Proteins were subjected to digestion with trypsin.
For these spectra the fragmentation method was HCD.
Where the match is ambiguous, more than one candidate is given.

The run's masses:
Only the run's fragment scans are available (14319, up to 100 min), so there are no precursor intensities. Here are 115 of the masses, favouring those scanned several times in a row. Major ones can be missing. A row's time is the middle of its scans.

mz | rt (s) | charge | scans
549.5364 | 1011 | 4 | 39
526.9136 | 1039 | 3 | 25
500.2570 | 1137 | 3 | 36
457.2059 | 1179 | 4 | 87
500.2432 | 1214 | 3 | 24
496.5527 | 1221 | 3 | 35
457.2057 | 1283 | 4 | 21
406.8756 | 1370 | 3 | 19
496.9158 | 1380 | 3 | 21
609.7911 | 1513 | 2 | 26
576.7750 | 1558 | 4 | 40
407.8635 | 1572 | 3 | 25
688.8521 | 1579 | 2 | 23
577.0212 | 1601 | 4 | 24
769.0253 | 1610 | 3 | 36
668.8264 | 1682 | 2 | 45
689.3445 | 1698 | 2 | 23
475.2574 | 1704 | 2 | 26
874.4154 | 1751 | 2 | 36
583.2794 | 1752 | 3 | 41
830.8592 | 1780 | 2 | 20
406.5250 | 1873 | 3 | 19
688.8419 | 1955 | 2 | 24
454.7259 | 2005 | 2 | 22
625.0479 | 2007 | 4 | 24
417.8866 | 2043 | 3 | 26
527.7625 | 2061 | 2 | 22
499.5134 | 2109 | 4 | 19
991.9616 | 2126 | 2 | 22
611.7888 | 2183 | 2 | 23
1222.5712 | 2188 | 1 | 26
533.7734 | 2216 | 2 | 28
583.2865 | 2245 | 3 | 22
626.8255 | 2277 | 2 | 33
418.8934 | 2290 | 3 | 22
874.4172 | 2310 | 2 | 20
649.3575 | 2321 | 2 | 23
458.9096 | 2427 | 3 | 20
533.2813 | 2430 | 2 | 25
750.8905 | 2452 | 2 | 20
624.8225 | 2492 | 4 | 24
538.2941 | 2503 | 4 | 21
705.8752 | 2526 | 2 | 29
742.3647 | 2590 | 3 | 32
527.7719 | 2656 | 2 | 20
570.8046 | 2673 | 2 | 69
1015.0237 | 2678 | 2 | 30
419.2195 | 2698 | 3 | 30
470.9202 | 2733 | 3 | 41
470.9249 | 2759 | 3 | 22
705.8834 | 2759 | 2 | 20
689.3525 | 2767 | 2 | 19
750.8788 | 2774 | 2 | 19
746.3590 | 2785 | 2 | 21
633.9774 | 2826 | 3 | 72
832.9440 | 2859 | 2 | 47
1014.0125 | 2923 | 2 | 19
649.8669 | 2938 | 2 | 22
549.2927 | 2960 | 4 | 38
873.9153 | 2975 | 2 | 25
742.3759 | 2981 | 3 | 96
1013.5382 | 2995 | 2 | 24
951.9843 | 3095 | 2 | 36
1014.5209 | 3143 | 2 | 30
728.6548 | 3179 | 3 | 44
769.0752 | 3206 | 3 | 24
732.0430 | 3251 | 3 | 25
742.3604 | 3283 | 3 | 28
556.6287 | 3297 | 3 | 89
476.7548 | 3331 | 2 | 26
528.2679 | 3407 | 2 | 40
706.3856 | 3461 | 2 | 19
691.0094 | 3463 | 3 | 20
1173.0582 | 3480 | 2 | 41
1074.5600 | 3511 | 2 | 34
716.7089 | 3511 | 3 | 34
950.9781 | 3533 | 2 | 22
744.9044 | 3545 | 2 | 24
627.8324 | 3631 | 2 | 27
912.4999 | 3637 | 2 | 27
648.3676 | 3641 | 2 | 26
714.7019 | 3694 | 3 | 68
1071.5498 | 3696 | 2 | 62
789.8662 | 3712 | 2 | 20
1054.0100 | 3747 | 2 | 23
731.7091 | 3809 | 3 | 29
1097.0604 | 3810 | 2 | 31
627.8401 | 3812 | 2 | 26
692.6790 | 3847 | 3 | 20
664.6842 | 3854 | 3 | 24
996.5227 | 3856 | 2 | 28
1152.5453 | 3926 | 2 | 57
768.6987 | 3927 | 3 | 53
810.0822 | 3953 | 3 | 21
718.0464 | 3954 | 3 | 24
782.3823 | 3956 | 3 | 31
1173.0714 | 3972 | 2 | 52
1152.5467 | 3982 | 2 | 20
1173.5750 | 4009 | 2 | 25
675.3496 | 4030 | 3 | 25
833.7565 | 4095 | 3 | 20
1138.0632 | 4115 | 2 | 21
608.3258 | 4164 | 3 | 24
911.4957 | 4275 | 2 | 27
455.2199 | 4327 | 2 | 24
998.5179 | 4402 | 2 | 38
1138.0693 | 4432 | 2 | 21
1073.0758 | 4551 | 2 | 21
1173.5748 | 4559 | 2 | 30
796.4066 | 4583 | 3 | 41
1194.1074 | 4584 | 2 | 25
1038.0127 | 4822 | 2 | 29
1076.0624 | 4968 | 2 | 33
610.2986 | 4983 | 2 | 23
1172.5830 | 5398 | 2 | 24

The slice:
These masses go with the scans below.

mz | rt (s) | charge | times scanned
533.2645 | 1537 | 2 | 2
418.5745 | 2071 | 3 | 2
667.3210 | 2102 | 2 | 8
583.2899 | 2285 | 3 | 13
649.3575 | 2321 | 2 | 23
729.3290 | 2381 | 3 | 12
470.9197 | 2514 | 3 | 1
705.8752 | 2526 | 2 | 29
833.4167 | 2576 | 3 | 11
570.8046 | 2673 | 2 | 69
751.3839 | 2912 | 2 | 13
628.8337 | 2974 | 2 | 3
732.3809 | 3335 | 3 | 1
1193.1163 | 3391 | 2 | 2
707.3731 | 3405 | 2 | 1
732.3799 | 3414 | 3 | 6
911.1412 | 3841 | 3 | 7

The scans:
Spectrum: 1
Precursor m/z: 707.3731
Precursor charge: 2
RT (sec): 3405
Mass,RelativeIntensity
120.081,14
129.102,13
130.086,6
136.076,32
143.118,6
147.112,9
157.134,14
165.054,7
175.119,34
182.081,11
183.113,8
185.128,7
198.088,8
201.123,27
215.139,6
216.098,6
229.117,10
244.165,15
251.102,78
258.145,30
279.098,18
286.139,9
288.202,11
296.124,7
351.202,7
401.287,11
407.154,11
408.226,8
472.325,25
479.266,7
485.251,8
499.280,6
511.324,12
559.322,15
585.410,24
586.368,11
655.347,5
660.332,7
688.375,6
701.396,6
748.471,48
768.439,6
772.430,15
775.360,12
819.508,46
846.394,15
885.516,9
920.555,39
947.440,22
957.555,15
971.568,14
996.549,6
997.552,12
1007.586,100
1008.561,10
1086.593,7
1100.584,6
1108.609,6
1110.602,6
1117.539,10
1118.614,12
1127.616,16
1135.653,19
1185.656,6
Peak labels:
  175.12 y1 +R
  288.20 y2 +I
  401.29 y3 +L
  472.33 y4 +A
  585.41 y5 +I
  748.47 y6 +Y
  819.51 y7 +A
  920.56 y8 +T
  1007.59 y9 +S
  1135.65 y10 +Q
  279.10 b2 +DY
  407.15 b3 +Q
  1118.61 y10-NH3
  559.32 y10-H2O^2
  251.10 a2
  157.13 internal IA-CO
  185.13 internal IA
  198.09 internal QS-H2O
  216.10 internal QS
  136.08 Imm-Y
ID: DYQSTAYIALIR, probability 99%

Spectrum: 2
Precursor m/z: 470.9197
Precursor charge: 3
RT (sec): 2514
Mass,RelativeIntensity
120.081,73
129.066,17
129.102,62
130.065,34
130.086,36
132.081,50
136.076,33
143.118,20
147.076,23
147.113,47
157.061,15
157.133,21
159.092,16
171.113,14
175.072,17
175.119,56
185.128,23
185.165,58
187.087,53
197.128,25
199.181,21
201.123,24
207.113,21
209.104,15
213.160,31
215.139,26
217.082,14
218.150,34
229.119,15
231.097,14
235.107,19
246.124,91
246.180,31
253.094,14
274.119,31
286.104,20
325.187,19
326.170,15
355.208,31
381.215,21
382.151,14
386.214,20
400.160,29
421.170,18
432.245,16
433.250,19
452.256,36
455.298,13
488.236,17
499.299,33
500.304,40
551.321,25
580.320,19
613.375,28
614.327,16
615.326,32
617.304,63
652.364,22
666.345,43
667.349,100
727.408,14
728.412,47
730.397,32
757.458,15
Peak labels:
  147.11 y1 +K
  218.15 y2 +A
  381.22 y3 +Y
  452.26 y4 +A
  551.32 y5 +V
  652.36 y6 +T
  175.07 b2 +SS
  488.24 b5 +ELA
  129.10 y1-H2O
  130.09 y1-NH3
  201.12 y2-NH3
  157.06 b2-H2O
  286.10 b3-H2O
  147.08 a2
  136.08 Imm-Y
ID: SSELAVATTVAYAK, probability 99%

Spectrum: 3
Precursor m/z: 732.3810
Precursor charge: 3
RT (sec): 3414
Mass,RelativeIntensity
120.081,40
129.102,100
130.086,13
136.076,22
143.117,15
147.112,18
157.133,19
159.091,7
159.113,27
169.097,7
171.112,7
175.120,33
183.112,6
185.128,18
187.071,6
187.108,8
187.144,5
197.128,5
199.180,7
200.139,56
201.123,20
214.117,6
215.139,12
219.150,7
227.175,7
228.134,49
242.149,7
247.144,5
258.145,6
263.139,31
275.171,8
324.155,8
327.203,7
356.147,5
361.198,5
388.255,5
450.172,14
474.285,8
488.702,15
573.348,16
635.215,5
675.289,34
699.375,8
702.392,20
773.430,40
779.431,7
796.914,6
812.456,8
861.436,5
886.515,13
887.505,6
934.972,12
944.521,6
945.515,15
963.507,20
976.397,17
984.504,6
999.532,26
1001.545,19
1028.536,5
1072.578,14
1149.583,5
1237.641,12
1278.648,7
Peak labels:
  147.11 y1 +K
  275.17 y2 +Q
  388.26 y3 +I
  1237.64 y11
  796.91 y15^2
  861.44 y16^2 +E
  934.97 y17^2 +F
  984.50 y18^2 +V
  228.13 b2 +(cam)-VA
  327.20 b3 +V
  130.09 y1-NH3
  258.15 y2-NH3
  129.10 a1
  200.14 a2
  120.08 Imm-F
ID: (cam)-VAVFEGLNAGDKDFSSIIQK, probability 35%

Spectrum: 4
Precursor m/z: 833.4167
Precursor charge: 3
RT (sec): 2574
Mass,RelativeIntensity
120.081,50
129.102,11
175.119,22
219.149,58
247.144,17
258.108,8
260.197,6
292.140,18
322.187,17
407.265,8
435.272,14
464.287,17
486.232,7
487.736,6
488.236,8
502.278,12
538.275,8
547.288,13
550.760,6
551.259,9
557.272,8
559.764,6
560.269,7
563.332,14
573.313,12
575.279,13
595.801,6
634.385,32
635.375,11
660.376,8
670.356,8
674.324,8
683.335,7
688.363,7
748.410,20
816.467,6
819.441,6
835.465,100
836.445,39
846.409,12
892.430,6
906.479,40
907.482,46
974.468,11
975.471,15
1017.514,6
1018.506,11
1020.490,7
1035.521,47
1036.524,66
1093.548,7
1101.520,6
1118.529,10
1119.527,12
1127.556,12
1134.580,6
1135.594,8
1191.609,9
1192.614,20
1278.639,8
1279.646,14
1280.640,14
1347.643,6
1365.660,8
Peak labels:
  175.12 y1 +R
  322.19 y2 +F
  435.27 y3 +L
  563.33 y4 +Q
  906.48 y8
  1035.52 y9 +E
  1134.58 y10 +V
  1191.61 y11 +G
  1278.64 y12 +S
  247.14 b2 +FV
  538.28 b5 +PGH
  748.41 b7 +PI
  819.44 b8 +A
  1017.51 y9-H2O
  1018.51 y9-NH3
  1347.64 b14-NH3
  674.32 b14-NH3^2
  219.15 a2
  292.14 internal PGH
  502.28 internal PGHPI
  573.31 internal PGHPIA
  120.08 Imm-F
  1135.59 y10+i
ID: FVPGHPIAGSEQSGVEASNAQLFR, probability 99%

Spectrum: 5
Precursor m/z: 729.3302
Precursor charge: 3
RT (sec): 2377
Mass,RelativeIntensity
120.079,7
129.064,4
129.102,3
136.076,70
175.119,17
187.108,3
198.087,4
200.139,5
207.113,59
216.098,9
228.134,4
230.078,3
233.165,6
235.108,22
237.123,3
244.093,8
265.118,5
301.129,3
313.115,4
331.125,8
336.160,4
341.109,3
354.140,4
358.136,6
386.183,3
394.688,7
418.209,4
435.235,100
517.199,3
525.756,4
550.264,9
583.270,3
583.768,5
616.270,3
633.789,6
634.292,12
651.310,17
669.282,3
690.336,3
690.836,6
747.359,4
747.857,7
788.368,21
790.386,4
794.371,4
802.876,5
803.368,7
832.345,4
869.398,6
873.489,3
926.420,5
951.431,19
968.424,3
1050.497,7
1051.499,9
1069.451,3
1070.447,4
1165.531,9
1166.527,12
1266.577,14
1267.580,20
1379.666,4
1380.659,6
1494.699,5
Peak labels:
  175.12 y1 +R
  435.24 y3 +PY
  550.26 y4 +D
  651.31 y5 +T
  788.37 y6 +H
  394.69 y6^2
  951.43 y7 +Y
  1050.50 y8 +V
  525.76 y8^2
  1165.53 y9 +D
  583.27 y9^2
  1266.58 y10 +T
  633.79 y10^2
  1379.67 y11 +L
  690.34 y11^2
  747.36 y12^2 +N
  235.11 b2 +AY
  336.16 b3 +T
  418.21 y3-NH3
  634.29 y5-NH3
  802.88 y13-NH3^2
  207.11 a2
  198.09 internal TN-H2O
  200.14 internal NL-CO
  216.10 internal TN
  228.13 internal NL
  230.08 internal ND
  237.12 internal YT-CO
  244.09 internal DQ
  265.12 internal YT
  301.13 internal YH
  313.12 internal TND-H2O
  331.13 internal TND
  354.14 internal HTD
  358.14 internal NDQ
  136.08 Imm-Y
  747.86 y12^2+i
  1051.50 y8+i
  1166.53 y9+i
  1267.58 y10+i
ID: AYTNDQNLTDVYHTDPYR, probability 99%

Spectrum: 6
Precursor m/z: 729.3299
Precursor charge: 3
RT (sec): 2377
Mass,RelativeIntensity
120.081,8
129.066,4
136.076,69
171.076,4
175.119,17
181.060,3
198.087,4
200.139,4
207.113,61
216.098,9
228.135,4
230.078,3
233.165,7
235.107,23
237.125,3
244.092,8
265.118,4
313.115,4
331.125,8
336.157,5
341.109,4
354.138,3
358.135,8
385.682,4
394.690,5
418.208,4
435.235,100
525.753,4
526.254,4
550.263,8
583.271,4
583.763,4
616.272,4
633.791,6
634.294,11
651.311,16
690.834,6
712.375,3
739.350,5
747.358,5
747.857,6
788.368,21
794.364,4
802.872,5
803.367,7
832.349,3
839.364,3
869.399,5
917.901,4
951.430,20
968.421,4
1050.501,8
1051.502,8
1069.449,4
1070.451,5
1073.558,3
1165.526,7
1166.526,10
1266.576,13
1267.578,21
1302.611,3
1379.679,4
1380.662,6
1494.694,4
Same precursor as scan 5 and at about the same time. Shared peaks include that scan's y7, y8, y8^2, y9, y9^2, y10, y10^2 and y12^2.
Peak labels:
  175.12 y1 +R
  435.24 y3 +PY
  550.26 y4 +D
  651.31 y5 +T
  788.37 y6 +H
  394.69 y6^2
  951.43 y7 +Y
  1050.50 y8 +V
  525.75 y8^2
  1165.53 y9 +D
  583.27 y9^2
  1266.58 y10 +T
  633.79 y10^2
  747.36 y12^2 +NL
  235.11 b2 +AY
  336.16 b3 +T
  418.21 y3-NH3
  385.68 y6-H2O^2
  802.87 y13-NH3^2
  207.11 a2
  198.09 internal TN-H2O
  200.14 internal NL-CO
  216.10 internal TN
  228.14 internal NL
  230.08 internal ND
  237.13 internal YT-CO
  244.09 internal DQ
  265.12 internal YT
  313.12 internal TND-H2O
  331.13 internal TND
  358.14 internal NDQ
  136.08 Imm-Y
  526.25 y8^2+i
  747.86 y12^2+i
  803.37 y13-NH3^2+i
  1051.50 y8+i
  1166.53 y9+i
ID: AYTNDQNLTDVYHTDPYR, probability 99%

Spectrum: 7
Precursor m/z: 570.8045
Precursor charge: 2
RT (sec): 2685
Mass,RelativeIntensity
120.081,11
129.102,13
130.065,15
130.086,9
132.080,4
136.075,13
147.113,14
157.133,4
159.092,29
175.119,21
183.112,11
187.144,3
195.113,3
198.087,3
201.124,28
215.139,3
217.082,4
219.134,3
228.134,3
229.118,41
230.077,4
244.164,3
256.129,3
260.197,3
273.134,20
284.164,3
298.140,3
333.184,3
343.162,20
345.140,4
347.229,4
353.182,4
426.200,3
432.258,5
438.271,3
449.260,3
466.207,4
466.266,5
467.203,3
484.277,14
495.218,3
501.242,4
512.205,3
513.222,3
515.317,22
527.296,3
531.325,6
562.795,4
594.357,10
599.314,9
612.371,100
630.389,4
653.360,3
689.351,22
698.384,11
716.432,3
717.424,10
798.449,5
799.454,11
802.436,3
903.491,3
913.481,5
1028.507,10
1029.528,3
Peak labels:
  147.11 y1 +K
  260.20 y2 +L
  347.23 y3 +S
  515.32 y5 +PA
  612.37 y6 +P
  798.45 y7 +W
  229.12 b2 +LD
  343.16 b3 +N
  129.10 y1-H2O
  130.09 y1-NH3
  594.36 y6-H2O
  201.12 a2
  195.11 internal PP
  230.08 internal DN
  256.13 internal PAS
  353.18 internal PPAS
  466.27 internal PPASL
  159.09 Imm-W
ID: LDNWPPASLK, probability 99%

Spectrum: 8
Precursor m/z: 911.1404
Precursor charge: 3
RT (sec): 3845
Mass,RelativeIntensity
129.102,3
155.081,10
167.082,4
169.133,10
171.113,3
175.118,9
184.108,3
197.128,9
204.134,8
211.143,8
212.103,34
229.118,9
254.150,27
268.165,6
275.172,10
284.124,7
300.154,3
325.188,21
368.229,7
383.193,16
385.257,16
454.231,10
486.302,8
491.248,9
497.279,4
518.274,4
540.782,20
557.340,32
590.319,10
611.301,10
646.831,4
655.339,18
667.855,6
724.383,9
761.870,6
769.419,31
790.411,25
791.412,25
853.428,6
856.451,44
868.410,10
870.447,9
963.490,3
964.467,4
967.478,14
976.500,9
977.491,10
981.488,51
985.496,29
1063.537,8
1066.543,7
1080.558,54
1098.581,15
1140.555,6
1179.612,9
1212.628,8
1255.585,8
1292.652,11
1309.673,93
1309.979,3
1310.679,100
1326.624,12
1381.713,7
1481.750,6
Peak labels: nothing assigned
ID: no confident match

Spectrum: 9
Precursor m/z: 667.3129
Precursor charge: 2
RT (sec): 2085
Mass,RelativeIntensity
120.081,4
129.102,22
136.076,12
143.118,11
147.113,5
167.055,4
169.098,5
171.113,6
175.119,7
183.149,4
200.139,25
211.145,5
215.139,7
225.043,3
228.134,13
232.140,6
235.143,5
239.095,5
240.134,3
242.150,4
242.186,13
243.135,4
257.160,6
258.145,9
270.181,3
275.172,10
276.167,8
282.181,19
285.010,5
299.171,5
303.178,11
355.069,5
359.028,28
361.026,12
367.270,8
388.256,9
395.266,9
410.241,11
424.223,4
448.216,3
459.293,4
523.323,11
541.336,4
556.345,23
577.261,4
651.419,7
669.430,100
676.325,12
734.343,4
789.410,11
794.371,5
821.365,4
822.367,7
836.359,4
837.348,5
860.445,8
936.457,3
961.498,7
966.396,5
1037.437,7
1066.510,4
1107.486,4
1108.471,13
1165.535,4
Peak labels:
  175.12 y1 +R
  276.17 y2 +T
  821.37 y7
  171.11 b2 +VA
  143.12 a2
  257.16 a3
ID: VANDLSLDDDTR, probability 65%

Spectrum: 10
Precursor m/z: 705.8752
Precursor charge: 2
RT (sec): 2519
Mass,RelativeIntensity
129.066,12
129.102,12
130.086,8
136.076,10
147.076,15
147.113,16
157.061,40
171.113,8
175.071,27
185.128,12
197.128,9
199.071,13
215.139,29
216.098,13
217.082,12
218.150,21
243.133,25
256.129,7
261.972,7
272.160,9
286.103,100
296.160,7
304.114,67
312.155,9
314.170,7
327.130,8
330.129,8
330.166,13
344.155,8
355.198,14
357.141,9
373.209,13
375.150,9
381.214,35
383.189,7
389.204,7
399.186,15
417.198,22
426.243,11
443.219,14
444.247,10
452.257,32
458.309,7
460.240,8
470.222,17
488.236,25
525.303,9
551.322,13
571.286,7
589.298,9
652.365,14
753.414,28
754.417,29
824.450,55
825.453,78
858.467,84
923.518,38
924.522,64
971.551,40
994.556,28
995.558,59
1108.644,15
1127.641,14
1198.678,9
The same neutral mass as scan 2, at another charge and at about the same time. The peaks in common include scan 2's b2, b5, y1, y2, y3, y5 and y6.
Peak labels:
  147.11 y1 +K
  218.15 y2 +A
  381.21 y3 +Y
  551.32 y5 +VA
  652.37 y6 +T
  753.41 y7 +T
  824.45 y8 +A
  923.52 y9 +V
  994.56 y10 +A
  175.07 b2 +SS
  304.11 b3 +E
  417.20 b4 +L
  488.24 b5 +A
  129.10 y1-H2O
  130.09 y1-NH3
  157.06 b2-H2O
  286.10 b3-H2O
  399.19 b4-H2O
  470.22 b5-H2O
  147.08 a2
  389.20 a4
  460.24 a5
  171.11 internal AV
  185.13 internal LA
  199.07 internal SE-H2O
  215.14 internal EL-CO
  217.08 internal SE
  243.13 internal EL
  272.16 internal VAT
  296.16 internal ELA-H2O
  312.16 internal SEL-H2O
  314.17 internal ELA
  330.17 internal SEL
  373.21 internal VATT
  136.08 Imm-Y
ID: SSELAVATTVAYAK, probability 99%

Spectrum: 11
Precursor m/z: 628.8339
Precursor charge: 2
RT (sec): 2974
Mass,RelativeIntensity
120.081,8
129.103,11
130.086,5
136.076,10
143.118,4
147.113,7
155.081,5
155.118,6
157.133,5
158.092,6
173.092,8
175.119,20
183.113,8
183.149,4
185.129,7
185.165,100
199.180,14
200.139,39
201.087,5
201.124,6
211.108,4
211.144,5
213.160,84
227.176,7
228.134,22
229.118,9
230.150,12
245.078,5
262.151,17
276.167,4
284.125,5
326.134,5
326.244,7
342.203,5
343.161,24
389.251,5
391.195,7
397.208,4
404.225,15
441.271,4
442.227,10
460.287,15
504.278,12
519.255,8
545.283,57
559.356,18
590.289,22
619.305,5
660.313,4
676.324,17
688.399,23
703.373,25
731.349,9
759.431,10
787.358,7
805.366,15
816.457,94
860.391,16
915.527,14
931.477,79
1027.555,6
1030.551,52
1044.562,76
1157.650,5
Peak labels:
  175.12 y1 +R
  262.15 y2 +S
  545.28 y4 +PW
  660.31 y5 +D
  731.35 y6 +A
  860.39 y7 +E
  213.16 b2 +VL
  326.24 b3 +I
  158.09 y1-NH3
  185.17 a2
  284.13 internal ADP
ID: VLIAEADPWSR, probability 99%

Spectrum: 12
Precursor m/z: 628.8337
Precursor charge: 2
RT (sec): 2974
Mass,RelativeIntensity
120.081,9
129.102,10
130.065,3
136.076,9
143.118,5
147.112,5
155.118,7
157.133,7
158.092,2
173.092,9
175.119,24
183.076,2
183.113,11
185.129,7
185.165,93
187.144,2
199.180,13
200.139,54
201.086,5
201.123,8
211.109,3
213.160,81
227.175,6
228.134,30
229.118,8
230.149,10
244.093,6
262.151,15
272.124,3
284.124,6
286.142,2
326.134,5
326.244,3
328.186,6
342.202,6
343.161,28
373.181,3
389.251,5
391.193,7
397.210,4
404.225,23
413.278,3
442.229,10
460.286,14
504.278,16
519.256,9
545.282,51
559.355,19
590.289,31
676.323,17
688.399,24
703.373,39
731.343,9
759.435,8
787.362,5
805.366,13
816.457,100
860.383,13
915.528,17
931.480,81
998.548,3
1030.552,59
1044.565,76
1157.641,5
The same precursor as scan 11 and at about the same time. The peaks in common include that scan's b2, b3, y1, y2, y4, y6 and y7.
Peak labels:
  175.12 y1 +R
  262.15 y2 +S
  545.28 y4 +PW
  731.34 y6 +AD
  860.38 y7 +E
  213.16 b2 +VL
  326.24 b3 +I
  158.09 y1-NH3
  185.17 a2
  272.12 internal AEA
  284.12 internal ADP
ID: VLIAEADPWSR, probability 99%

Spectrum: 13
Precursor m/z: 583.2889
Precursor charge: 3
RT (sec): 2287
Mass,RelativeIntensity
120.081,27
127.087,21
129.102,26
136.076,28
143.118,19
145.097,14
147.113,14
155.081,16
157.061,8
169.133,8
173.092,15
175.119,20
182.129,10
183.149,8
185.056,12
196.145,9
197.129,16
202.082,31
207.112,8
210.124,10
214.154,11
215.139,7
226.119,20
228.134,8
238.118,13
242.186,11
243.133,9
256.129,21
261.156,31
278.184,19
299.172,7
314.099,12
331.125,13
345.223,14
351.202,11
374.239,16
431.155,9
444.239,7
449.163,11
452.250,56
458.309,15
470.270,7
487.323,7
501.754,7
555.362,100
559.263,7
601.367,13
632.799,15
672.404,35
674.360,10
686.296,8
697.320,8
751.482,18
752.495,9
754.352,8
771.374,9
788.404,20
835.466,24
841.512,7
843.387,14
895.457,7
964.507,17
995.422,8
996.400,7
Peak labels:
  147.11 y1 +K
  674.36 y5
  788.40 y6 +N
  444.24 y7^2 +V
  501.75 y8^2 +D
  559.26 y9^2 +D
  632.80 y10^2 +F
  697.32 y11^2 +E
  129.10 y1-H2O
  771.37 y6-NH3
  843.39 b7-H2O
  214.15 a2
  120.08 Imm-F
ID: QLLEFDDVNNEQRK, probability 90%

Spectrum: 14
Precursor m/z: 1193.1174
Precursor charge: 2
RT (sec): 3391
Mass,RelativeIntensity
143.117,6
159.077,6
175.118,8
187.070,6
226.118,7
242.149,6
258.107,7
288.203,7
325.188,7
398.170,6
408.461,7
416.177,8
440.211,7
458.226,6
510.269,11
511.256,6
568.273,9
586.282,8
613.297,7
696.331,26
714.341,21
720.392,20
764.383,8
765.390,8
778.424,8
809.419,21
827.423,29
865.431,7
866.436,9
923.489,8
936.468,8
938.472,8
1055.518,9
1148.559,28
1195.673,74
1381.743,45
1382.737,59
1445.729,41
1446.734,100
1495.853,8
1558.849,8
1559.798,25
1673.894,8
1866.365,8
Peak labels:
  764.38 y6
  865.43 y7 +T
  936.47 y8 +A
  1445.73 y13
  458.23 b5
  586.28 b6 +Q
  714.34 b8 +GA
  827.42 b9 +I
  440.21 b5-H2O
  568.27 b6-H2O
  696.33 b8-H2O
  809.42 b9-H2O
  923.49 b10-NH3
  143.12 a2
  242.15 internal GAI
  416.18 internal TGEQ
  510.27 internal PQANV
ID: GLTGEQGAIIPQANVATLM(ox)LDEK, probability 90%

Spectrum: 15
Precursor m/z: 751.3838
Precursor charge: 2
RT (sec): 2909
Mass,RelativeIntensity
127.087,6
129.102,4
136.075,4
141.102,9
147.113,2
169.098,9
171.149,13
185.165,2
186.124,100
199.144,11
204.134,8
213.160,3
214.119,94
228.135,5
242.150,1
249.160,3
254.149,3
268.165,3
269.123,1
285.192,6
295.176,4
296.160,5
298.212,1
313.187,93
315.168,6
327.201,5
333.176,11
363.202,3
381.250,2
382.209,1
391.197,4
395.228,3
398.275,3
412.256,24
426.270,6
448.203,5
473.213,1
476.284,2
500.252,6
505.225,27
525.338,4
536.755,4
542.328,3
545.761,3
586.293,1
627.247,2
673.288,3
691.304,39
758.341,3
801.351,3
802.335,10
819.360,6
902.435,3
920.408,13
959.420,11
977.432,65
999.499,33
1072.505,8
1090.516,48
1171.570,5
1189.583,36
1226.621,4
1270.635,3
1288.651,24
Peak labels:
  147.11 y1 +K
  204.13 y2 +G
  333.18 y3 +E
  448.20 y4 +D
  505.23 y5 +G
  691.30 y6 +W
  819.36 y7 +Q
  920.41 y8 +T
  977.43 y9 +G
  1090.52 y10 +L
  545.76 y10^2
  1189.58 y11 +V
  1288.65 y12 +V
  214.12 b2 +NV
  313.19 b3 +V
  412.26 b4 +V
  525.34 b5 +L
  129.10 y1-H2O
  315.17 y3-H2O
  673.29 y6-H2O
  801.35 y7-H2O
  802.34 y7-NH3
  959.42 y9-H2O
  1072.51 y10-H2O
  536.76 y10-H2O^2
  1171.57 y11-H2O
  586.29 y11-H2O^2
  1270.64 y12-H2O
  295.18 b3-H2O
  296.16 b3-NH3
  395.23 b4-NH3
  186.12 a2
  285.19 a3
  171.15 internal VV-CO
  185.17 internal VL-CO
  199.14 internal VV
  213.16 internal VL
  298.21 internal VVV
  473.21 internal GTQW
ID: NVVVLGTQWGDEGK, probability 99%

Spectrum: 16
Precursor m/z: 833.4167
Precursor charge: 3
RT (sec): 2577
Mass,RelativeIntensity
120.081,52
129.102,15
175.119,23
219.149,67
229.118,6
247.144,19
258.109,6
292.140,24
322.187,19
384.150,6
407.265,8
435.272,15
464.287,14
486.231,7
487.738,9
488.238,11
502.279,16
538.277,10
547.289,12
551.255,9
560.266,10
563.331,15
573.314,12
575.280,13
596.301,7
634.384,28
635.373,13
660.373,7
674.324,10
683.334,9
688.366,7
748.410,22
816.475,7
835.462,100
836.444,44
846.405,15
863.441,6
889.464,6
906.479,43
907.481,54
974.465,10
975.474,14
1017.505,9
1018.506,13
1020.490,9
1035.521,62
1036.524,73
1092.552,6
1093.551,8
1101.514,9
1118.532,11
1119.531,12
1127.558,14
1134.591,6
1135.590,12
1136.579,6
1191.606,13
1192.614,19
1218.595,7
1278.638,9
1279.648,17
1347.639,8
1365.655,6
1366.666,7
Same precursor as scan 4 and at about the same time. Recurring here: that scan's y2, y3, y4, y8, y9, y10, y11 and y12.
Peak labels:
  175.12 y1 +R
  322.19 y2 +F
  435.27 y3 +L
  563.33 y4 +Q
  906.48 y8
  1035.52 y9 +E
  1134.59 y10 +V
  1191.61 y11 +G
  1278.64 y12 +S
  247.14 b2 +FV
  538.28 b5 +PGH
  748.41 b7 +PI
  1092.55 b11
  1017.51 y9-H2O
  1347.64 b14-NH3
  674.32 b14-NH3^2
  219.15 a2
  292.14 internal PGH
  502.28 internal PGHPI
  573.31 internal PGHPIA
  120.08 Imm-F
  1036.52 y9+i
  1093.55 b11+i
  1192.61 y11+i
ID: FVPGHPIAGSEQSGVEASNAQLFR, probability 99%

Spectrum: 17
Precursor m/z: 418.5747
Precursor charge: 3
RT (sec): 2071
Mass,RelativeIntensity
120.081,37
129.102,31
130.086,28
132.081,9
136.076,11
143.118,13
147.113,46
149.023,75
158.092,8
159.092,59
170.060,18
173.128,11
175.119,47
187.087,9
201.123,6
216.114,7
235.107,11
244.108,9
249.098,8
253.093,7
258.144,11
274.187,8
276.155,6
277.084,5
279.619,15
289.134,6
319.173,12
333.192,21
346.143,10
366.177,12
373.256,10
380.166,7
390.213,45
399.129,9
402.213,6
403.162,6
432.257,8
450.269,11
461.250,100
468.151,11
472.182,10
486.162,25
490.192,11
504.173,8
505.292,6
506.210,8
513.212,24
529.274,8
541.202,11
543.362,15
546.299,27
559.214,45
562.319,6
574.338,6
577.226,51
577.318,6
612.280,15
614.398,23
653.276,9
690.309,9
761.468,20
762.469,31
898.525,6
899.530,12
Peak labels:
  175.12 y1 +R
  274.19 y2 +V
  373.26 y3 +V
  543.36 y5 +GL
  614.40 y6 +A
  761.47 y7 +F
  898.53 y8 +H
  158.09 y1-NH3
  120.08 Imm-F
ID: INQHFAGLVVR, probability 99%

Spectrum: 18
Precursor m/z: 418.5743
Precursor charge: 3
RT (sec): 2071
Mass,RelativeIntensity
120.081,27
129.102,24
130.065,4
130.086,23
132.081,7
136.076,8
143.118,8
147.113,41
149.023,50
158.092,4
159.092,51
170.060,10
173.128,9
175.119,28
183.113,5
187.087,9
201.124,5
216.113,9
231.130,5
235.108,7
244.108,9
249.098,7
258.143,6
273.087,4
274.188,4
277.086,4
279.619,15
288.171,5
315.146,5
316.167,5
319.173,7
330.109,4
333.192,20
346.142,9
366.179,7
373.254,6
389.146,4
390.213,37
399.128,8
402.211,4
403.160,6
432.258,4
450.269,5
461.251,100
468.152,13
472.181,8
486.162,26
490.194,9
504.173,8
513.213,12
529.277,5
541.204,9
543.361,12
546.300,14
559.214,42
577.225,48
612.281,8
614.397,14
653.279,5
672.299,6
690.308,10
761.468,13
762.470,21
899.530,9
Same precursor as scan 17 and at about the same time. The peaks in common include scan 17's y1, y2, y3, y5, y6 and y7.
Peak labels:
  175.12 y1 +R
  274.19 y2 +V
  373.25 y3 +V
  543.36 y5 +GL
  614.40 y6 +A
  761.47 y7 +F
  158.09 y1-NH3
  120.08 Imm-F
ID: INQHFAGLVVR, probability 90%

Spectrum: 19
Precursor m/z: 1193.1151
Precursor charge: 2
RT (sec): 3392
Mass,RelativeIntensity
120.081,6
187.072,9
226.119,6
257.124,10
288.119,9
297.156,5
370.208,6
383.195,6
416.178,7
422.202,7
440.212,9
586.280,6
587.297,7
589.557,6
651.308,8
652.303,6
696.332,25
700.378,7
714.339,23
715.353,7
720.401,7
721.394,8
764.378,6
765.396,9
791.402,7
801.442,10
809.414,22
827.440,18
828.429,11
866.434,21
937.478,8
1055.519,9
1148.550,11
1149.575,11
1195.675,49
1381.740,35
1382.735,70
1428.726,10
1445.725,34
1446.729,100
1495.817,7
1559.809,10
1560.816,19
The same precursor as scan 14 and at about the same time. Recurring here: that scan's b6, b8, y6 and y13.
Peak labels:
  764.38 y6
  1149.58 y10
  1445.73 y13 +PQA
  586.28 b6
  714.34 b8 +GA
  587.30 y5-CH4SO
  440.21 b5-H2O
  696.33 b8-H2O
  809.41 b9-H2O
  257.12 internal QGA
  288.12 internal TGE
  297.16 internal PQA
  370.21 internal QGAI
  416.18 internal TGEQ
ID: GLTGEQGAIIPQANVATLM(ox)LDEK, probability 90%

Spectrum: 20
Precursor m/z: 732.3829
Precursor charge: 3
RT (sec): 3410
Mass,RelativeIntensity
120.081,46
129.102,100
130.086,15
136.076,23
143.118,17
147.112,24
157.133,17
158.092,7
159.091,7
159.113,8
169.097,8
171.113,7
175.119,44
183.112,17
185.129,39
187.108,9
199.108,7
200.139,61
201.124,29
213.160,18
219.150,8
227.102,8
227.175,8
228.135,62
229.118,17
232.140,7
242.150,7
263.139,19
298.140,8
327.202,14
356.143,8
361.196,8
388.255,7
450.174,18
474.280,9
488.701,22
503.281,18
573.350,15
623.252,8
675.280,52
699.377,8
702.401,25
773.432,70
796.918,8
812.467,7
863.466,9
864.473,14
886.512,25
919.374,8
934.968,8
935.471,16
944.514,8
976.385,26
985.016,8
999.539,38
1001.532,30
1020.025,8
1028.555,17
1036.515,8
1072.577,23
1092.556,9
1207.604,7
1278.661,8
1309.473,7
Peak labels:
  147.11 y1 +K
  388.26 y3 +IQ
  796.92 y15^2
  934.97 y17^2 +FE
  1020.03 y19^2 +AV
  228.14 b2 +(cam)-VA
  327.20 b3 +V
  130.09 y1-NH3
  129.10 a1
  200.14 a2
  120.08 Imm-F
  935.47 y17^2+i
ID: (cam)-VAVFEGLNAGDKDFSSIIQK, probability 40%

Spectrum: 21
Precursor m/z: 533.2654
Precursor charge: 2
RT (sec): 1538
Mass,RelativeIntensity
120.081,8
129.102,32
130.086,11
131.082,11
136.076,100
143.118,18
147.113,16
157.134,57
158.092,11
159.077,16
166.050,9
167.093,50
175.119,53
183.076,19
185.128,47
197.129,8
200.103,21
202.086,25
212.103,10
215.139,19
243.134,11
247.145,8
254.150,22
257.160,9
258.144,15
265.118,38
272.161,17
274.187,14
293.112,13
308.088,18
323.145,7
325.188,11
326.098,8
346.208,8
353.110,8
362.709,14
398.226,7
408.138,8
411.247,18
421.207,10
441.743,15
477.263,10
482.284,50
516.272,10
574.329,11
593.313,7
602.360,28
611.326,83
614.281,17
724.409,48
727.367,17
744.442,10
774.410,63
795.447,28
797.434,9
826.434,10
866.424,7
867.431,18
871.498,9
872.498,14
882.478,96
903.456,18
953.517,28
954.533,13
Peak labels:
  147.11 y1 +K
  346.21 y3 +AQ
  866.42 y7
  200.10 b2 +AQ
  129.10 y1-H2O
  130.09 y1-NH3
  257.16 y2-H2O
  258.14 y2-NH3
  183.08 b2-NH3
  136.08 Imm-Y
ID: AQYEDIAQK, probability 60%
Likely co-fragmented peptide: LASALEAHVR/2 at m/z 533.80, with y1 175.12, b2 185.13, b3 272.16, y2 274.19, y3 411.25, y4 482.28, y5 611.33, y6 724.41, y7 795.45, y8 882.48, y9 953.52

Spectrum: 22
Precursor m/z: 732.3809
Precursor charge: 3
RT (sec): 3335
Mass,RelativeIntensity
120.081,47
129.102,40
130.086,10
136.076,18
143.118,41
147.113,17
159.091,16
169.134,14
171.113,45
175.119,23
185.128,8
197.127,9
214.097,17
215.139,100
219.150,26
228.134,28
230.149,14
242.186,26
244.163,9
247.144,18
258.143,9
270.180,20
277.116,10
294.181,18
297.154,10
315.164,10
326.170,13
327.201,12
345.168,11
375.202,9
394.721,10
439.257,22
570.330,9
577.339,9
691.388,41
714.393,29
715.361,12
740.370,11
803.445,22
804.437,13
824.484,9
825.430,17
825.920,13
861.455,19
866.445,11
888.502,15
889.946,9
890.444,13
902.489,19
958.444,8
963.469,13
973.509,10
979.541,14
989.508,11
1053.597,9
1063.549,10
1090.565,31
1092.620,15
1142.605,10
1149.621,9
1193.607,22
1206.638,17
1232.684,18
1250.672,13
Peak labels:
  147.11 y1 +K
  740.37 y13^2
  825.43 y15^2 +GL
  889.95 y16^2 +E
  963.47 y17^2 +F
  171.11 b2 +VA
  270.18 b3 +V
  129.10 y1-H2O
  130.09 y1-NH3
  258.14 y2-NH3
  143.12 a2
  242.19 a3
  120.08 Imm-F
  890.44 y16^2+i
ID: VAVFEGLNAGDK(cam)DFSSIIQK, probability 20% / VAVFEGLNAGDKD(cam)FSSIIQK, probability 10% / VAVFEGLNAGD(cam)KDFSSIIQK, probability 5%
Too few site-determining ions to place the modification firmly.

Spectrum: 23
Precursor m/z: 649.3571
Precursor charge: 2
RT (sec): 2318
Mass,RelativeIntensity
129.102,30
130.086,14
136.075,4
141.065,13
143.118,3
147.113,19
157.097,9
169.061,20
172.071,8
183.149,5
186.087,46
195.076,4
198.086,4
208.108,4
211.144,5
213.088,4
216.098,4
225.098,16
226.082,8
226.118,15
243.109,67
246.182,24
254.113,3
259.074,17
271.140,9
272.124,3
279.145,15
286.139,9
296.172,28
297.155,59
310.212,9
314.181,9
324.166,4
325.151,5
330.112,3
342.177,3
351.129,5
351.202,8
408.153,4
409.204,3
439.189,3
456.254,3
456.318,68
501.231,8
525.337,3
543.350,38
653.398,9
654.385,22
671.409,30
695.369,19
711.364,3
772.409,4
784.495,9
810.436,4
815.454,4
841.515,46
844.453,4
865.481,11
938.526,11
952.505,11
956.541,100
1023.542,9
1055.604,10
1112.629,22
Peak labels:
  147.11 y1 +K
  246.18 y2 +V
  456.32 y4 +PI
  543.35 y5 +S
  671.41 y6 +Q
  784.50 y7 +L
  841.52 y8 +G
  956.54 y9 +D
  1055.60 y10 +V
  1112.63 y11 +G
  186.09 b2 +AN
  243.11 b3 +G
  342.18 b4 +V
  129.10 y1-H2O
  130.09 y1-NH3
  525.34 y5-H2O
  653.40 y6-H2O
  654.39 y6-NH3
  938.53 y9-H2O
  169.06 b2-NH3
  225.10 b3-H2O
  226.08 b3-NH3
  324.17 b4-H2O
  325.15 b4-NH3
  439.19 b5-H2O
  314.18 a4
  157.10 internal GV
  172.07 internal NG
  183.15 internal PI-CO
  198.09 internal QS-H2O
  211.14 internal PI
  216.10 internal QS
  271.14 internal NGV
  272.12 internal GVD
  286.14 internal DGL
  310.21 internal PIV
ID: ANGVDGLQSPIVK, probability 99%

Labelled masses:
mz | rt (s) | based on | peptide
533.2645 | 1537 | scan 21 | AQYEDIAQK (uncertain)
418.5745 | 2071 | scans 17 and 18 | INQHFAGLVVR
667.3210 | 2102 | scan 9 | VANDLSLDDDTR (uncertain)
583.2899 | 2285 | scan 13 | QLLEFDDVNNEQRK
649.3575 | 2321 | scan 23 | ANGVDGLQSPIVK
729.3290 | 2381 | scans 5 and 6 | AYTNDQNLTDVYHTDPYR
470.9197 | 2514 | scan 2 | SSELAVATTVAYAK
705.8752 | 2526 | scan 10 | SSELAVATTVAYAK
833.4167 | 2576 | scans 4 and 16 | FVPGHPIAGSEQSGVEASNAQLFR
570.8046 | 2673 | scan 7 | LDNWPPASLK
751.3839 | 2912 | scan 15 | NVVVLGTQWGDEGK
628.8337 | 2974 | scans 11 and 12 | VLIAEADPWSR
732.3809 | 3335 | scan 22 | VAVFEGLNAGDK(cam)DFSSIIQK (only a guess)
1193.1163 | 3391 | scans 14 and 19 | GLTGEQGAIIPQANVATLM(ox)LDEK
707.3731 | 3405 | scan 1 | DYQSTAYIALIR
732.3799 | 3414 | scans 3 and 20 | (cam)-VAVFEGLNAGDKDFSSIIQK (only a guess)
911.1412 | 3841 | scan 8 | unknown